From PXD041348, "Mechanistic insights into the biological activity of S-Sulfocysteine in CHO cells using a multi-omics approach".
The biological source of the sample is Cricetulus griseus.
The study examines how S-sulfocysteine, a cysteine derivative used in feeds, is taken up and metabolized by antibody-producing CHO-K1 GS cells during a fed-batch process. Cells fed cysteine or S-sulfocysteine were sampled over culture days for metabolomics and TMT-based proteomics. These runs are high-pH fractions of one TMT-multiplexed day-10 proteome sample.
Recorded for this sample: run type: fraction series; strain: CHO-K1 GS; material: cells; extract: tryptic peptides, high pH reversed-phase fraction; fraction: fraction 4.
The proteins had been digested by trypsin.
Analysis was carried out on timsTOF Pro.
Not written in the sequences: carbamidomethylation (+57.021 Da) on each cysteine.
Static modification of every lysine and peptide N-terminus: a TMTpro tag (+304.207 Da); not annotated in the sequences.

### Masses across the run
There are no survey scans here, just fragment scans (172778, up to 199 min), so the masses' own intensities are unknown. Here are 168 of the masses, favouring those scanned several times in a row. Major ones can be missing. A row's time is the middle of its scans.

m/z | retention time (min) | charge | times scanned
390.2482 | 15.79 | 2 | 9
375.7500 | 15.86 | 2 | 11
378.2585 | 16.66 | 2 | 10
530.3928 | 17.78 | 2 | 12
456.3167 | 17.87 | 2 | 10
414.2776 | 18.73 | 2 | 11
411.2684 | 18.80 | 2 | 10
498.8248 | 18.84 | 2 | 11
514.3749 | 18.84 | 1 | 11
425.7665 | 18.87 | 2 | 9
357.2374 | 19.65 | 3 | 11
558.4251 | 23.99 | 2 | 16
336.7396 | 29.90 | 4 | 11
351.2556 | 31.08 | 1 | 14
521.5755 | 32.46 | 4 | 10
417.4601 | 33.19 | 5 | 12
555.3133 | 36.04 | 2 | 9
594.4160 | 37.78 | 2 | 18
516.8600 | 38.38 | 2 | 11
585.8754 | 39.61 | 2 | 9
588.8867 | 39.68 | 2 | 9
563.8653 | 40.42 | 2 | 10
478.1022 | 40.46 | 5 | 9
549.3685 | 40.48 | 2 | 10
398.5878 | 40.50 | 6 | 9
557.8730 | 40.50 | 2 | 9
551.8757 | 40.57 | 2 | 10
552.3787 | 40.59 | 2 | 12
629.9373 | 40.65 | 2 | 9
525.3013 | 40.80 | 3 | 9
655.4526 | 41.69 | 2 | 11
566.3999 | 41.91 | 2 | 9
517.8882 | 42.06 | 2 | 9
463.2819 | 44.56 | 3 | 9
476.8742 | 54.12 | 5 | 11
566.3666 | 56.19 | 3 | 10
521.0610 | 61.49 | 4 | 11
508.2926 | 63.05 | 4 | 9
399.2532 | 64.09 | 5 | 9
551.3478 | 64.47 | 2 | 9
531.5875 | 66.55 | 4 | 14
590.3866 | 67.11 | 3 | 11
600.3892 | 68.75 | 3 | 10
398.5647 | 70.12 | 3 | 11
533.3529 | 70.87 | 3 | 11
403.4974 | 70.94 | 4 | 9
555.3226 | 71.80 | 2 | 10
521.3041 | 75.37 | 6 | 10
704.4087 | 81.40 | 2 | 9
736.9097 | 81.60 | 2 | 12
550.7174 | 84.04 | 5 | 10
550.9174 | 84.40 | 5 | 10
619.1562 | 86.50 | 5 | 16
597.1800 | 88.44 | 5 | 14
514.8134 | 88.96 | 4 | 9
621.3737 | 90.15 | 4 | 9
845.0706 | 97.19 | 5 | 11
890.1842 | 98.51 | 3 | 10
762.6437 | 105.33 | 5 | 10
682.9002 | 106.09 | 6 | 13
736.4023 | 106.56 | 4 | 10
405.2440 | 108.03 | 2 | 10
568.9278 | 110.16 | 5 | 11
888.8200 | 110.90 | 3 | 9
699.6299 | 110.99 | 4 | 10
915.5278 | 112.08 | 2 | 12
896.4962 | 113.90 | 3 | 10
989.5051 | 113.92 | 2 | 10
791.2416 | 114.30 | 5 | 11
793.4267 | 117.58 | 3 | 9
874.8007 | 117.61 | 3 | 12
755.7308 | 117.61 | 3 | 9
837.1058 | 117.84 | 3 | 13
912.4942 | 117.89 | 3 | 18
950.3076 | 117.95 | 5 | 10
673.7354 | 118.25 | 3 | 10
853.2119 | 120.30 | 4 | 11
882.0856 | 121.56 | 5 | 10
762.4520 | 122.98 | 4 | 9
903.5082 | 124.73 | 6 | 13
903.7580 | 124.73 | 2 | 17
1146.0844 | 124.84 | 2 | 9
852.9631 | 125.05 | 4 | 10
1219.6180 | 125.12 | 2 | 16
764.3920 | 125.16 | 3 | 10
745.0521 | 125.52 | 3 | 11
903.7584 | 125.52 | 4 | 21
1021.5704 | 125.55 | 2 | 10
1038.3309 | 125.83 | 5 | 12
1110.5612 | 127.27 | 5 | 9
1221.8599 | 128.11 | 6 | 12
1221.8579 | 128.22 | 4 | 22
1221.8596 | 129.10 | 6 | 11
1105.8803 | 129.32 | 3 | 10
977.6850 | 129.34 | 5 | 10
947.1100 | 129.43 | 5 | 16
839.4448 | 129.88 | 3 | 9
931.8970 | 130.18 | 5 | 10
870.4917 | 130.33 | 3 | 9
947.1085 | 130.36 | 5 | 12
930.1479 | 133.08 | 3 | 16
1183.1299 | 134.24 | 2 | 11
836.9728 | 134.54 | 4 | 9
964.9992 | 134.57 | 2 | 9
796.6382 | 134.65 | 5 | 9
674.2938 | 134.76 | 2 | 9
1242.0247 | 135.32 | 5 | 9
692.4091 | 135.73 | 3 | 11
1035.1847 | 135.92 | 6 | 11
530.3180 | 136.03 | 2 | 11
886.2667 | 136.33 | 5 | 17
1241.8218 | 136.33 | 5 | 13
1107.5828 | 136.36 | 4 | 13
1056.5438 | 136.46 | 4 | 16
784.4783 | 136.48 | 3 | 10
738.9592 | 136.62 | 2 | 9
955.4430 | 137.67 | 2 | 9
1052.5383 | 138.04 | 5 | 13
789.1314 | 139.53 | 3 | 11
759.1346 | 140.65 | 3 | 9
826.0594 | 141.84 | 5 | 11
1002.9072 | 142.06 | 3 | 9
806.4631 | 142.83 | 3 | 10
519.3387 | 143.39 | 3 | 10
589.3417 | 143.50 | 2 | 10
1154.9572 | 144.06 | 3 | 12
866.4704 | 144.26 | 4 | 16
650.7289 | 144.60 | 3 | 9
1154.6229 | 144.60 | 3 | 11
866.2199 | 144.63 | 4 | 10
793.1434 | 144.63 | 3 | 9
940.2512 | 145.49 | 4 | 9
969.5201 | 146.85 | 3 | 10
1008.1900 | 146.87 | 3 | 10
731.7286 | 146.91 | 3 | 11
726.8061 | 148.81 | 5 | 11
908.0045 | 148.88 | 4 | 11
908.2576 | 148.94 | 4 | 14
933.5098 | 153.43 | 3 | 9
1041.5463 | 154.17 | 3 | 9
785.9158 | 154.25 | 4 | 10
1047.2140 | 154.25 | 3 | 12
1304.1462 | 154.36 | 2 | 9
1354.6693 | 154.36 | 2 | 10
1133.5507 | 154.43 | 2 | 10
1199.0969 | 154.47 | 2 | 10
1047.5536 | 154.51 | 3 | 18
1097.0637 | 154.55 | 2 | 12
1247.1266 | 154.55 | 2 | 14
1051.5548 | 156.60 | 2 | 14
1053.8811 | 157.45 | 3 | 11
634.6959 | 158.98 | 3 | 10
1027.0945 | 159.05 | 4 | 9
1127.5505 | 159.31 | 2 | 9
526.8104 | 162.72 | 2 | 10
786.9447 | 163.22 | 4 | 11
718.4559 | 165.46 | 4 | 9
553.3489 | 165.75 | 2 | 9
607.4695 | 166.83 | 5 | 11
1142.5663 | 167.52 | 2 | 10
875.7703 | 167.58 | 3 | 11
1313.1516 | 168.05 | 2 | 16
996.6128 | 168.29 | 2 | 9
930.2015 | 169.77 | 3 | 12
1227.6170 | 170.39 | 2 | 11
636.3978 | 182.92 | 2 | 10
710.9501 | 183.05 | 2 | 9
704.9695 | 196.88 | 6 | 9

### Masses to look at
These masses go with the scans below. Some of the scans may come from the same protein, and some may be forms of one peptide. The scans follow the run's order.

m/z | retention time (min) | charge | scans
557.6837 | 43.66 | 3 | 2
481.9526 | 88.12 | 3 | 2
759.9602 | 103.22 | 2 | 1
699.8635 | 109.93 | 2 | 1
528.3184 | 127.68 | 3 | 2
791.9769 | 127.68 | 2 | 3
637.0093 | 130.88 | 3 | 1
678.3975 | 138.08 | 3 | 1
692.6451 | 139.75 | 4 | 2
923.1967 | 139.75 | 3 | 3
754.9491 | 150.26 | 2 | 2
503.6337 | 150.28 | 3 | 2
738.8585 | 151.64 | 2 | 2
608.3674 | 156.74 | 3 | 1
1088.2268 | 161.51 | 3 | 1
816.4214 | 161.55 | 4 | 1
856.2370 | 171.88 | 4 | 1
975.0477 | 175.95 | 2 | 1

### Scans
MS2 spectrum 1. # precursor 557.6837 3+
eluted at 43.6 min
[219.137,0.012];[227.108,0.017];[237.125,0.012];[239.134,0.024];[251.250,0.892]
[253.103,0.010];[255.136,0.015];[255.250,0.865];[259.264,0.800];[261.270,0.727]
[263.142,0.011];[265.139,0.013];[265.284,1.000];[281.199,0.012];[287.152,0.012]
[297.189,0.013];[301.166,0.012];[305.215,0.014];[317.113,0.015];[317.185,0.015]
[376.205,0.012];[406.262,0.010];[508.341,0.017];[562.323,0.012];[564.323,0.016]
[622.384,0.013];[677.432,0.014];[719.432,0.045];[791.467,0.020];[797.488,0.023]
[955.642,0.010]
Candidate sequences:
- TKNPNGK 90%
From: 7-dehydrocholesterol reductase (Dhcr7, A0A9J7JLT9)
Interpreted peaks: 305.215 is intact tag, 406.262 is b1+, 508.341 is y2+, 622.384 is y3+, 719.432 is y4+

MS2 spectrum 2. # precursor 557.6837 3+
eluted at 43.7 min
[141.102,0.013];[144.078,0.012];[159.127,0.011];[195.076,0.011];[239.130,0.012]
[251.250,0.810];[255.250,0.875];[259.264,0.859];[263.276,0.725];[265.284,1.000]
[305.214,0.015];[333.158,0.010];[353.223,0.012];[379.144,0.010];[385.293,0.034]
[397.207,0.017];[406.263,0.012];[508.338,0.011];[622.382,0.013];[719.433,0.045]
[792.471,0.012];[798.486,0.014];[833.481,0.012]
Same precursor as scan 1 and at about the same time. Recurring here: scan 1's b1+, y2+, y3+ and y4+.
Candidate sequences:
- TKNPNGK 90%
From: 7-dehydrocholesterol reductase (Dhcr7, A0A9J7JLT9)
Interpreted peaks: 305.214 is intact tag, 406.263 is b1+, 508.338 is y2+, 622.382 is y3+, 719.433 is y4+, 833.481 is y5+

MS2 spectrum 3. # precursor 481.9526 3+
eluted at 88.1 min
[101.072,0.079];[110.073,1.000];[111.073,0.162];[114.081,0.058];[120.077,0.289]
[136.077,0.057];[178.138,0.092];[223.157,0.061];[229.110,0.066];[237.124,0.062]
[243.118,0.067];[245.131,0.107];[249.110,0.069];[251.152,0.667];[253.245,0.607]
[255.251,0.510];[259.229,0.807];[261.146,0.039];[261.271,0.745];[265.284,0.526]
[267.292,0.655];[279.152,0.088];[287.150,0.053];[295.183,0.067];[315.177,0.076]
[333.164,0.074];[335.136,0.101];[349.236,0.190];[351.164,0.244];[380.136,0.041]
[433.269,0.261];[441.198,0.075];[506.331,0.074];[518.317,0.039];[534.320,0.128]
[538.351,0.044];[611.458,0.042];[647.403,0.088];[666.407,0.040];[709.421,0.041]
Candidate sequences:
- QTLMQHILR 98%
From: E3 ubiquitin-protein ligase UBR5 (A0A8C2LCT5)
Interpreted peaks: 101.072 is imm Q, 110.073 is imm H, 433.269 is b1+, 506.331 is a2+, 534.320 is b2+, 538.351 is y4+, 647.403 is b3+, 666.407 is y5+

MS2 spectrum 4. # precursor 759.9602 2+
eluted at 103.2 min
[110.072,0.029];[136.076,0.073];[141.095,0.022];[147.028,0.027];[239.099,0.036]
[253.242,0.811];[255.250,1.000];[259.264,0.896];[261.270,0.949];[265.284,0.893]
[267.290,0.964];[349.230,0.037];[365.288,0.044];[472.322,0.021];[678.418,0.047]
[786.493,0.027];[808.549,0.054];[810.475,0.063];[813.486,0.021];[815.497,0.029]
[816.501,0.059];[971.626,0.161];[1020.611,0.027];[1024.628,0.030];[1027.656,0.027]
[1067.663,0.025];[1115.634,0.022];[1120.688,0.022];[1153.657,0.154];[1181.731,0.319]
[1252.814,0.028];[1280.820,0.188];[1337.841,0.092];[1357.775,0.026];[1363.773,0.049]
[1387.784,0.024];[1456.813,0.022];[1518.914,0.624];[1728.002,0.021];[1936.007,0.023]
Candidate sequences: none found

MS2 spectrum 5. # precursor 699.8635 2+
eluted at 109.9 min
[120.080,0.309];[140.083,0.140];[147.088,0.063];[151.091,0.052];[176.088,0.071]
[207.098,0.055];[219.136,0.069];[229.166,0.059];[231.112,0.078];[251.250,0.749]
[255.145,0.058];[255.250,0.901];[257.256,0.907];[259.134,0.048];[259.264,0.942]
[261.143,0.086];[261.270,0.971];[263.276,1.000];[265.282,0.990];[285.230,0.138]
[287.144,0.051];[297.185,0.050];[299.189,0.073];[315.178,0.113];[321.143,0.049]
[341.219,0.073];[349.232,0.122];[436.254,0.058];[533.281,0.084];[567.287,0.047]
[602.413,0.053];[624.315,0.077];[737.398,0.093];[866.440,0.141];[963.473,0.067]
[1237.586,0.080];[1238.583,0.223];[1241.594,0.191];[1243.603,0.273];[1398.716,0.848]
Candidate sequences:
- MMGIEFNPR 85%
- something else 15%
From: 7-dehydrocholesterol reductase (Dhcr7, A0A9J7JLT9)
Interpreted peaks: 120.080 is imm F, 255.145 is y2-NH3+, 436.254 is b1+, 533.281 is y4+, 624.315 is b3+, 737.398 is b4+, 866.440 is b5+, 963.473 is y8+, 1398.716 is precursor+

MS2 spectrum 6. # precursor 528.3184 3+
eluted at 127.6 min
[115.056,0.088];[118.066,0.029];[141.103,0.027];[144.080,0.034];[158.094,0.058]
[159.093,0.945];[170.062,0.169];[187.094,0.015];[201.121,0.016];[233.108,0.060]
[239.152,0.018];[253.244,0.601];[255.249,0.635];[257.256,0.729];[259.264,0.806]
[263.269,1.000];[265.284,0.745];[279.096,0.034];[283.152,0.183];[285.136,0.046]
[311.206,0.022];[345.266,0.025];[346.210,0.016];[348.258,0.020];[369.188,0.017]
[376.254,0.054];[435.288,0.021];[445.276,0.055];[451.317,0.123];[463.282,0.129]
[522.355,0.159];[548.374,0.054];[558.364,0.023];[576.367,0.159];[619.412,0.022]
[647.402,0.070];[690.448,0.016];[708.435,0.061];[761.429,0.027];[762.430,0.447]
Candidate sequences:
- ASLADIWAK 99%
From: 7-dehydrocholesterol reductase (Dhcr7, A0A9J7JLT9)
Interpreted peaks: 159.093 is imm W, 346.210 is y3-NH3++, 348.258 is a1+, 376.254 is b1+, 435.288 is a2+, 445.276 is b2-H2O+, 451.317 is y1+, 463.282 is b2+, 522.355 is y2+, 548.374 is a3+, 576.367 is b3+, 619.412 is a4+, 647.402 is b4+, 708.435 is y3+, 762.430 is b5+

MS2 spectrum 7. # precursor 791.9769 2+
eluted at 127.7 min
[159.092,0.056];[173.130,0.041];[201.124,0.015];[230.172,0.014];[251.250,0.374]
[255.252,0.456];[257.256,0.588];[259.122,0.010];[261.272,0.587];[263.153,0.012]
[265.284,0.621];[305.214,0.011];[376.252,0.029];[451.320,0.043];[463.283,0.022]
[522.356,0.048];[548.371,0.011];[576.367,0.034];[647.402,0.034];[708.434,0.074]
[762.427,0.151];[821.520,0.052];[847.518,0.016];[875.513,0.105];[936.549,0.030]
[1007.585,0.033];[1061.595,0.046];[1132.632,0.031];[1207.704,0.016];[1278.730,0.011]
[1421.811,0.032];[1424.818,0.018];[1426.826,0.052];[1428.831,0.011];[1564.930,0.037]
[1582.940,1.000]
The same neutral mass as scan 6, in a different charge state and at about the same time. The peaks in common include that scan's b1+, b2+, b3+, b4+, b5+, y1+, y2+ and y3+.
Candidate sequences:
- ASLADIWAK 99%
From: 7-dehydrocholesterol reductase (Dhcr7, A0A9J7JLT9)
Interpreted peaks: 159.092 is imm W, 305.214 is intact tag, 376.252 is b1+, 451.320 is y1+, 463.283 is b2+, 522.356 is y2+, 548.371 is a3+, 576.367 is b3+, 647.402 is b4+, 708.434 is y3+, 762.427 is b5+, 821.520 is y4+, 847.518 is a6+, 875.513 is b6+, 936.549 is y5+, 1007.585 is y6+, 1061.595 is b7+, 1132.632 is b8+, 1207.704 is y8+, 1582.940 is precursor+

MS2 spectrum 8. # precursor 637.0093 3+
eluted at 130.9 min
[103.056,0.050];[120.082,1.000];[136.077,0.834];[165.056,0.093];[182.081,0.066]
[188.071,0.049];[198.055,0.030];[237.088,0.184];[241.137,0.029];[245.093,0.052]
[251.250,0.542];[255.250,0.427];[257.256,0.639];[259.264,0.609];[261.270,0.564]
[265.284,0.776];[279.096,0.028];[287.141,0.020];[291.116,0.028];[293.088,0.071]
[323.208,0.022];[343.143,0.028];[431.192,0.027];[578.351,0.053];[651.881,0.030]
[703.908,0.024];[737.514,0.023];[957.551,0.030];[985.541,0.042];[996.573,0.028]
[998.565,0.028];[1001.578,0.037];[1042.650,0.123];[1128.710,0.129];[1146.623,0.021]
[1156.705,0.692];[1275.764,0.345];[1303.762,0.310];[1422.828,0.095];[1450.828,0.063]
Candidate sequences:
- KFTGNFFYNY 90%
From: 7-dehydrocholesterol reductase (Dhcr7, A0A9J7JLT9)
Interpreted peaks: 120.082 is imm F, 136.077 is imm Y, 182.081 is y1+, 279.096 is y2-NH3+, 737.514 is b1+, 1042.650 is b4+, 1275.764 is a6+, 1303.762 is b6+, 1422.828 is a7+, 1450.828 is b7+

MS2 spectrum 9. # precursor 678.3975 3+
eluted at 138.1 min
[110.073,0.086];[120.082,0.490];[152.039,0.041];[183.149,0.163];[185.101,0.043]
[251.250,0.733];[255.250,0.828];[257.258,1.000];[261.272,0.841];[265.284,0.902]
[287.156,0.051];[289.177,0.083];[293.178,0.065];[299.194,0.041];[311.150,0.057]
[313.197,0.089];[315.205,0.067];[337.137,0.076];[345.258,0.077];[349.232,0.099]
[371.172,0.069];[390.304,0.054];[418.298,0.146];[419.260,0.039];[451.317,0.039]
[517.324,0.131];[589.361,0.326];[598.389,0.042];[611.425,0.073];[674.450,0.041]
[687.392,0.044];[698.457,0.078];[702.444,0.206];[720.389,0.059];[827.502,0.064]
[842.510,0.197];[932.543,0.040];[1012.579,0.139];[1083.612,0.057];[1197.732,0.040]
Candidate sequences:
- NVAIFTAGQESPIILR 99%
From: E3 ubiquitin-protein ligase UBR5 (A0A8C2LCT5)
Interpreted peaks: 120.082 is imm F, 419.260 is b1+, 589.361 is b3+, 611.425 is y5+, 674.450 is a4+, 698.457 is y6+, 702.444 is b4+, 827.502 is y7+, 932.543 is b6-H2O+, 1012.579 is y9+, 1083.612 is y10+

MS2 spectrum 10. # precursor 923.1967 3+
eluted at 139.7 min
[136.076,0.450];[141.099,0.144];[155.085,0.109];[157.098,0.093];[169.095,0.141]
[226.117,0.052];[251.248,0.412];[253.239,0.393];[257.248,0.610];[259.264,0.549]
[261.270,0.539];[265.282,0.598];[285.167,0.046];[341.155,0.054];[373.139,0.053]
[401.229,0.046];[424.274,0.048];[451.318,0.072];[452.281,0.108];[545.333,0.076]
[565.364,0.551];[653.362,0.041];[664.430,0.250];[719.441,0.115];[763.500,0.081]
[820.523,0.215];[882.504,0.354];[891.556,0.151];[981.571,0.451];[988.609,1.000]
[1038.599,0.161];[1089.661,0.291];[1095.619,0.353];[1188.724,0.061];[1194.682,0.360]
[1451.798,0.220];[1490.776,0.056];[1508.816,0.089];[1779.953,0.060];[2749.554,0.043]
Candidate sequences:
- FLPGYVGGVQEGAVTPAGVVNK 99%
From: 7-dehydrocholesterol reductase (Dhcr7, A0A9J7JLT9)
Interpreted peaks: 136.076 is imm Y, 157.098 is int(VG), 169.095 is int(PA), 226.117 is int(PAG), 451.318 is y1+, 452.281 is b1+, 545.333 is y8++, 565.364 is b2+, 664.430 is y3+, 719.441 is b4+, 763.500 is y4+, 820.523 is y5+, 882.504 is b5+, 891.556 is y6+, 981.571 is b6+, 988.609 is y7+, 1038.599 is b7+, 1089.661 is y8+, 1095.619 is b8+, 1188.724 is y9+, 1194.682 is b9+, 1451.798 is b11+, 1490.776 is b12-H2O+, 1508.816 is b12+, 1779.953 is b15+

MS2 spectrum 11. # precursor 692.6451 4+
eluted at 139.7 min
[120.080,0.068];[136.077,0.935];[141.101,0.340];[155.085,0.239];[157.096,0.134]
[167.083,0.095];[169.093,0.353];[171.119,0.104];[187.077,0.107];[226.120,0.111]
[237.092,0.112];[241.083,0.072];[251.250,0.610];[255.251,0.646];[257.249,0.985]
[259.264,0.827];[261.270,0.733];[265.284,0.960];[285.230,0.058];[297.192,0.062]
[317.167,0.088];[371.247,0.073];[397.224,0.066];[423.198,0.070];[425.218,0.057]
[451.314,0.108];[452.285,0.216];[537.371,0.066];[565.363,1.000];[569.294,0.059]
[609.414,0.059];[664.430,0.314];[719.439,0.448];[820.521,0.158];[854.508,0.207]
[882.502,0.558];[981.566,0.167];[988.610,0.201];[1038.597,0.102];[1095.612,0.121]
Same neutral mass as scan 10, in a different charge state and at about the same time. The peaks in common include that scan's b5+, b6+, b7+, b8+, y1+, y3+, y5+ and y7+.
Candidate sequences:
- FLPGYVGGVQEGAVTPAGVVNK 99%
From: 7-dehydrocholesterol reductase (Dhcr7, A0A9J7JLT9)
Interpreted peaks: 120.080 is imm F, 136.077 is imm Y, 226.120 is int(PAG), 451.314 is y1+, 452.285 is b1+, 537.371 is a2+, 565.363 is b2+, 664.430 is y3+, 719.439 is b4+, 820.521 is y5+, 854.508 is a5+, 882.502 is b5+, 981.566 is b6+, 988.610 is y7+, 1038.597 is b7+, 1095.612 is b8+

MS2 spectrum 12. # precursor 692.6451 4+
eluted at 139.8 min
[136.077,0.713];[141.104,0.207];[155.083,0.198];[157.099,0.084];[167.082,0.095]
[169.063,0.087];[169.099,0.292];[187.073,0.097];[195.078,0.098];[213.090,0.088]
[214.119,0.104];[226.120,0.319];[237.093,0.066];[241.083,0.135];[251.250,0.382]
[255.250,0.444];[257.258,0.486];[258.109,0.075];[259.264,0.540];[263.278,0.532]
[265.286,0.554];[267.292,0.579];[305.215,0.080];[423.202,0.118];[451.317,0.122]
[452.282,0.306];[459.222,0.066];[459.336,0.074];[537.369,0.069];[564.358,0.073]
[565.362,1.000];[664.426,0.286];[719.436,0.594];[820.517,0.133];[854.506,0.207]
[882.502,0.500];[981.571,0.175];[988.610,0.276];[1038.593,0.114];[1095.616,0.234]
The same precursor as scan 11 and at about the same time. Shared peaks include that scan's b5+, b6+, b7+, b8+, y1+, y3+, y5+ and y7+.
Candidate sequences:
- FLPGYVGGVQEGAVTPAGVVNK 99%
From: 7-dehydrocholesterol reductase (Dhcr7, A0A9J7JLT9)
Interpreted peaks: 136.077 is imm Y, 155.083 is int(PG), 214.119 is int(VN), 226.120 is int(PAG), 258.109 is int(QE), 305.215 is intact tag, 451.317 is y1+, 452.282 is b1+, 537.369 is a2+, 565.362 is b2+, 664.426 is y3+, 719.436 is b4+, 820.517 is y5+, 854.506 is a5+, 882.502 is b5+, 981.571 is b6+, 988.610 is y7+, 1038.593 is b7+, 1095.616 is b8+

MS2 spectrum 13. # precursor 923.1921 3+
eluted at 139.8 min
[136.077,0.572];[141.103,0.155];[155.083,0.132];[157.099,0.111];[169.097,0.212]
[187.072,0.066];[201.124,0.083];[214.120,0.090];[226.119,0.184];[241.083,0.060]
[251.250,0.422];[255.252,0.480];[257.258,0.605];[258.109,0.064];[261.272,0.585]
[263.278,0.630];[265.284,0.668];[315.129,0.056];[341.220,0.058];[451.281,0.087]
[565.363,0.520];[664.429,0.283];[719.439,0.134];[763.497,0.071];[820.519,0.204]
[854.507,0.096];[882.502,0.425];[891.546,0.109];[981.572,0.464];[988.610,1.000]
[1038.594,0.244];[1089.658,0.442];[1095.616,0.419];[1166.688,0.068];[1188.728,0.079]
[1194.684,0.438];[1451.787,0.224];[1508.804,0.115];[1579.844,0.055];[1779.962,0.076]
Same neutral mass as scan 11, at another charge and at about the same time. Shared peaks include scan 11's b4+, b5+, b6+, b7+, b8+, y3+, y5+ and y7+.
Candidate sequences:
- FLPGYVGGVQEGAVTPAGVVNK 99%
From: 7-dehydrocholesterol reductase (Dhcr7, A0A9J7JLT9)
Interpreted peaks: 136.077 is imm Y, 141.103 is int(PA-CO), 155.083 is int(PG), 169.097 is int(PA), 187.072 is int(EG), 201.124 is int(VT), 214.120 is int(VN), 226.119 is int(PAG), 258.109 is int(QE), 315.129 is int(QEG), 565.363 is b2+, 664.429 is y3+, 719.439 is b4+, 763.497 is y4+, 820.519 is y5+, 854.507 is a5+, 882.502 is b5+, 981.572 is b6+, 988.610 is y7+, 1038.594 is b7+, 1089.658 is y8+, 1095.616 is b8+, 1166.688 is a9+, 1188.728 is y9+, 1194.684 is b9+, 1451.787 is b11+, 1508.804 is b12+, 1579.844 is b13+, 1779.962 is b15+

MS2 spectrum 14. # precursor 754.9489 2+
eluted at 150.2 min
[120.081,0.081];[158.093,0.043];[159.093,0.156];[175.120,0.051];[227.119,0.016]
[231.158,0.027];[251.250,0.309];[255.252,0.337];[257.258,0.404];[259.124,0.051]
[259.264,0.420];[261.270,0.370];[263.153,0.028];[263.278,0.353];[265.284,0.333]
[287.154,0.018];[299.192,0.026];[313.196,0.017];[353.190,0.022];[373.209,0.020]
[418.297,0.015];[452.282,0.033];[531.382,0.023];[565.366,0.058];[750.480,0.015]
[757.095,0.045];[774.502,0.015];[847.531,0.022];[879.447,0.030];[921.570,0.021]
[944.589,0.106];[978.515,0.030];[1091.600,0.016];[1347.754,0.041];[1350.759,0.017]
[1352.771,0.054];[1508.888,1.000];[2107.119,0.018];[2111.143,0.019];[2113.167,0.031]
Candidate sequences:
- LLVSGFWGVAR 90%
From: 7-dehydrocholesterol reductase (Dhcr7, A0A9J7JLT9)
Interpreted peaks: 120.081 is imm F, 158.093 is y1-NH3+, 159.093 is imm W, 175.120 is y1+, 418.297 is b1+, 531.382 is b2+, 774.502 is b5+, 879.447 is y8+, 921.570 is b6+, 978.515 is y9+, 1091.600 is y10+, 1508.888 is precursor+

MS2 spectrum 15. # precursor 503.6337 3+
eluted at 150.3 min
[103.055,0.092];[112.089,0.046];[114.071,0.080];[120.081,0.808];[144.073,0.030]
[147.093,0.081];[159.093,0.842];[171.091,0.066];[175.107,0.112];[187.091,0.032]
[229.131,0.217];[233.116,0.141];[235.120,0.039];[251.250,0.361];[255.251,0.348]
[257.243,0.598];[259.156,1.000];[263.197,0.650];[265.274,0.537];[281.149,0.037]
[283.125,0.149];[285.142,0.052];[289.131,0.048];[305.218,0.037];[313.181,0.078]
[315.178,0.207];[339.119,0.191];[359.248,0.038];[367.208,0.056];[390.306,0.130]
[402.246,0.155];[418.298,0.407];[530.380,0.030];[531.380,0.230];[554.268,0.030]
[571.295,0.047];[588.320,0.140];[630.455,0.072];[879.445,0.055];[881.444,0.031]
The same neutral mass as scan 14, at another charge and at about the same time. Shared peaks include scan 14's b1+, b2+ and y8+.
Candidate sequences:
- LLVSGFWGVAR 99%
From: 7-dehydrocholesterol reductase (Dhcr7, A0A9J7JLT9)
Interpreted peaks: 120.081 is imm F, 159.093 is imm W, 229.131 is y2-NH3+, 390.306 is a1+, 402.246 is y4+, 418.298 is b1+, 531.380 is b2+, 571.295 is y5-NH3+, 588.320 is y5+, 630.455 is b3+, 879.445 is y8+

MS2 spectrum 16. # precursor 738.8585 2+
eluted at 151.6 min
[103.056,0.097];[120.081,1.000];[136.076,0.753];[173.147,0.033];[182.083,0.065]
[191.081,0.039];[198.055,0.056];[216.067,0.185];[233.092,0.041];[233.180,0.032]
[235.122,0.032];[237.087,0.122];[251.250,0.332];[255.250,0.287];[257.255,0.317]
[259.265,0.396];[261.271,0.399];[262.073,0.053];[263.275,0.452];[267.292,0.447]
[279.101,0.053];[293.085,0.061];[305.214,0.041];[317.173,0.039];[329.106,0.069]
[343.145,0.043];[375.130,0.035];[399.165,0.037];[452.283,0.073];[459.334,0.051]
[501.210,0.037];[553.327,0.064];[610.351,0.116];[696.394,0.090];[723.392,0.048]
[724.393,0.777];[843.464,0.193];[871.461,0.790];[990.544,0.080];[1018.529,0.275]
Against scan 8, the neutral mass is about 432.30 Da lighter. The peaks in common include scan 8's y1+. Shifted by that mass: that scan's b4+ to 610.351 (b3+ here), b6+ to 871.461 (b5+ here), b7+ to 1018.529 (b6+ here).
Candidate sequences:
- FTGNFFYNY 99%
From: 7-dehydrocholesterol reductase (Dhcr7, A0A9J7JLT9)
Interpreted peaks: 120.081 is imm F, 136.076 is imm Y, 182.083 is y1+, 305.214 is intact tag, 452.283 is b1+, 553.327 is b2+, 610.351 is b3+, 696.394 is a4+, 724.393 is b4+, 843.464 is a5+, 871.461 is b5+, 1018.529 is b6+

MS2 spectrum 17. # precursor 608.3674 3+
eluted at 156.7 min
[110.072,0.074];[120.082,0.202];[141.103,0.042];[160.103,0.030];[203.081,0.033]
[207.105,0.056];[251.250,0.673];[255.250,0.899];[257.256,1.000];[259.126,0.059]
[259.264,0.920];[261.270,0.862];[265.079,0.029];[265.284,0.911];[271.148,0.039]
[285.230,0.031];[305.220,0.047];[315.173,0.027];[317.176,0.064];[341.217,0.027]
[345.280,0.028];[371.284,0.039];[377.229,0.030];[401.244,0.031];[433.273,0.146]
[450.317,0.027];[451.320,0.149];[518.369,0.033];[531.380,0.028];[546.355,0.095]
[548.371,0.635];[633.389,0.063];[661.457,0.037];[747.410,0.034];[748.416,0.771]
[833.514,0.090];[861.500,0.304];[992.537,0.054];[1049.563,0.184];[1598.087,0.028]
Candidate sequences:
- QISDLMGLIPK 99%
From: E3 ubiquitin-protein ligase UBR5 (A0A8C2LCT5)
Interpreted peaks: 433.273 is b1+, 451.320 is y1+, 546.355 is b2+, 548.371 is y2+, 633.389 is b3+, 661.457 is y3+, 748.416 is b4+, 861.500 is b5+, 992.537 is b6+, 1049.563 is b7+

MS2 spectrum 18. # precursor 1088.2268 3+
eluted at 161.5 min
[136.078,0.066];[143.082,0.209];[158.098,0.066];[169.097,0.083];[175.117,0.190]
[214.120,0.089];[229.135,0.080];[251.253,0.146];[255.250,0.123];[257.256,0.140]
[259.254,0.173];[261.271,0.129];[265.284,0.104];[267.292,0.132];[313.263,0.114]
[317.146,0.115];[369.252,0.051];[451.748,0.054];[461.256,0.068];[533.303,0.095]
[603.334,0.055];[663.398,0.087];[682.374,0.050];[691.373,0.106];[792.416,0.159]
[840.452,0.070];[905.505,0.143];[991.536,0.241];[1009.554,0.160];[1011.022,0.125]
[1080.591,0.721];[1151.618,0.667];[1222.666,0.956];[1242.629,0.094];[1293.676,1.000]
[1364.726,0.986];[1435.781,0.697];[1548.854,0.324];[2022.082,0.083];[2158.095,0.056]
Candidate sequences:
- SGTISTSAAAAAAALEASNASSYLTSASSLAR 90%
From: E3 ubiquitin-protein ligase UBR5 (A0A8C2LCT5)
Interpreted peaks: 136.078 is imm Y, 143.082 is int(AA), 175.117 is y1+, 214.120 is int(AAA), 533.303 is y5+, 663.398 is b4+, 691.373 is y7+, 792.416 is y8+, 905.505 is y9+, 991.536 is b8-H2O+, 1009.554 is b8+, 1080.591 is b9+, 1151.618 is b10+, 1222.666 is b11+, 1242.629 is y12+, 1293.676 is b12+, 1364.726 is b13+, 1435.781 is b14+, 1548.854 is b15+

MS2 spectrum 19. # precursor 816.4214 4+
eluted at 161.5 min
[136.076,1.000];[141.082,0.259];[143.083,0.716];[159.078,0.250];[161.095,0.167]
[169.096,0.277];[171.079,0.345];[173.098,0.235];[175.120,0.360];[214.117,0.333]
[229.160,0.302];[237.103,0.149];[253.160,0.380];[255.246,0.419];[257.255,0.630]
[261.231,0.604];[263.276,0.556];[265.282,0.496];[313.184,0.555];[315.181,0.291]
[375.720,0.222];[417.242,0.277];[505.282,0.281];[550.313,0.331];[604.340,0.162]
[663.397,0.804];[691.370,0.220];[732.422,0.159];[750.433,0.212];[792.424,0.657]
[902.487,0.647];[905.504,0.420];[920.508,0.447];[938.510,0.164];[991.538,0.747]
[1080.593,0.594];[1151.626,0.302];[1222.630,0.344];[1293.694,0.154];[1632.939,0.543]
Same neutral mass as scan 18, in a different charge state and at about the same time. The peaks in common include scan 18's b4+, b9+, b10+, b12+, y1+, y7+, y8+ and y9+.
Candidate sequences:
- SGTISTSAAAAAAALEASNASSYLTSASSLAR 90%
From: E3 ubiquitin-protein ligase UBR5 (A0A8C2LCT5)
Interpreted peaks: 136.076 is imm Y, 143.083 is int(AA), 159.078 is int(GT), 175.120 is y1+, 214.117 is int(AAA), 550.313 is b3+, 604.340 is y6+, 663.397 is b4+, 691.370 is y7+, 732.422 is b5-H2O+, 750.433 is b5+, 792.424 is y8+, 905.504 is y9+, 920.508 is b7-H2O+, 938.510 is b7+, 991.538 is b8-H2O+, 1080.593 is b9+, 1151.626 is b10+, 1293.694 is b12+

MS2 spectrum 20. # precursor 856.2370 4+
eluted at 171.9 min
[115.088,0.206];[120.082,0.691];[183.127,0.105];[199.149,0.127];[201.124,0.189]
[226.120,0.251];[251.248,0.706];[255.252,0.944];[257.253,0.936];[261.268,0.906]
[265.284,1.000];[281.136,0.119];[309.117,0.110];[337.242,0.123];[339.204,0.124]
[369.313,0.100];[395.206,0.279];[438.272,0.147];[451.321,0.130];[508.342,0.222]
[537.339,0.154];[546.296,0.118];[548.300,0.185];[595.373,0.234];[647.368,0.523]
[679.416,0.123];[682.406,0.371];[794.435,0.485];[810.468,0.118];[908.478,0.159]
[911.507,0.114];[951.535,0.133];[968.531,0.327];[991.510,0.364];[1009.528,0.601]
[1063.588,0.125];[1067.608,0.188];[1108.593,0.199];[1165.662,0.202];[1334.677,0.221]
Candidate sequences: none found

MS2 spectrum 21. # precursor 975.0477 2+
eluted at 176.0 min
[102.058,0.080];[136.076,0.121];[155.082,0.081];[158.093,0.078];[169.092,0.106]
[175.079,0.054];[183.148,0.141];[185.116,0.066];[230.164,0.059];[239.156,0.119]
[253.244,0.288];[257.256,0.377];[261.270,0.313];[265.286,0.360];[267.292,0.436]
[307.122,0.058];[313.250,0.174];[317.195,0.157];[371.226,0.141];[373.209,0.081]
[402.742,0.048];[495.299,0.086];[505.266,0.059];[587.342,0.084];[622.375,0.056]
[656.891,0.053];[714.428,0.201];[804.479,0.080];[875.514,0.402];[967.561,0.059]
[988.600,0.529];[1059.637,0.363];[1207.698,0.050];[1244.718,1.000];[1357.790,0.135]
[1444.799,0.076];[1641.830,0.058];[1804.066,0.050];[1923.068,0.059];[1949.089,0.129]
Candidate sequences:
- LSAVEAIANAISVVSSN 99%
From: E3 ubiquitin-protein ligase UBR5 (A0A8C2LCT5)
Interpreted peaks: 307.122 is y3+, 371.226 is int(AISV), 373.209 is int(SVVS), 505.266 is y5+, 804.479 is b5+, 875.514 is b6+, 988.600 is b7+, 1059.637 is b8+, 1244.718 is b10+, 1357.790 is b11+, 1949.089 is precursor+

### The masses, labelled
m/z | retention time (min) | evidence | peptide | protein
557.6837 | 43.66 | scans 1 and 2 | TKNPNGK | Dhcr7
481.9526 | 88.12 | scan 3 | QTLMQHILR | E3 ubiquitin-protein ligase UBR5 (A0A8C2LCT5)
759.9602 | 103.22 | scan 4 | unknown | -
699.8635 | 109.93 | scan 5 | MMGIEFNPR | Dhcr7
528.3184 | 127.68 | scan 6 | ASLADIWAK | Dhcr7
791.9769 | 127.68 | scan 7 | ASLADIWAK | Dhcr7
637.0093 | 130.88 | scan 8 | KFTGNFFYNY | Dhcr7
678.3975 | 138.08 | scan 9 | NVAIFTAGQESPIILR | E3 ubiquitin-protein ligase UBR5 (A0A8C2LCT5)
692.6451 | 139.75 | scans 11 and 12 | FLPGYVGGVQEGAVTPAGVVNK | Dhcr7
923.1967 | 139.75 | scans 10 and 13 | FLPGYVGGVQEGAVTPAGVVNK | Dhcr7
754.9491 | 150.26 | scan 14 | LLVSGFWGVAR | Dhcr7
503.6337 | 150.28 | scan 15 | LLVSGFWGVAR | Dhcr7
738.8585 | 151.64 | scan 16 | FTGNFFYNY | Dhcr7
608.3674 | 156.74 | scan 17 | QISDLMGLIPK | E3 ubiquitin-protein ligase UBR5 (A0A8C2LCT5)
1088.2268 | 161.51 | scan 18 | SGTISTSAAAAAAALEASNASSYLTSASSLAR | E3 ubiquitin-protein ligase UBR5 (A0A8C2LCT5)
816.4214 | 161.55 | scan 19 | SGTISTSAAAAAAALEASNASSYLTSASSLAR | E3 ubiquitin-protein ligase UBR5 (A0A8C2LCT5)
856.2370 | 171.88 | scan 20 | unknown | -
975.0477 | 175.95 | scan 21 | LSAVEAIANAISVVSSN | E3 ubiquitin-protein ligase UBR5 (A0A8C2LCT5)

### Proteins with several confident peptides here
- Scans 1, 2, 5, 6, 7, 8, 10, 11, 12, 13, 14, 15 and 16: 7 peptides of 7-dehydrocholesterol reductase (Dhcr7, A0A9J7JLT9). These scans cover residues 44-50, 108-116, 149-170, 238-256 and 422-432 of its 503 residues.
- Scans 3, 9, 17, 18, 19 and 21: 5 peptides of E3 ubiquitin-protein ligase UBR5 (A0A8C2LCT5). These scans cover residues 756-771, 832-840, 914-930, 1713-1744 and 1752-1762 of its 2695 residues.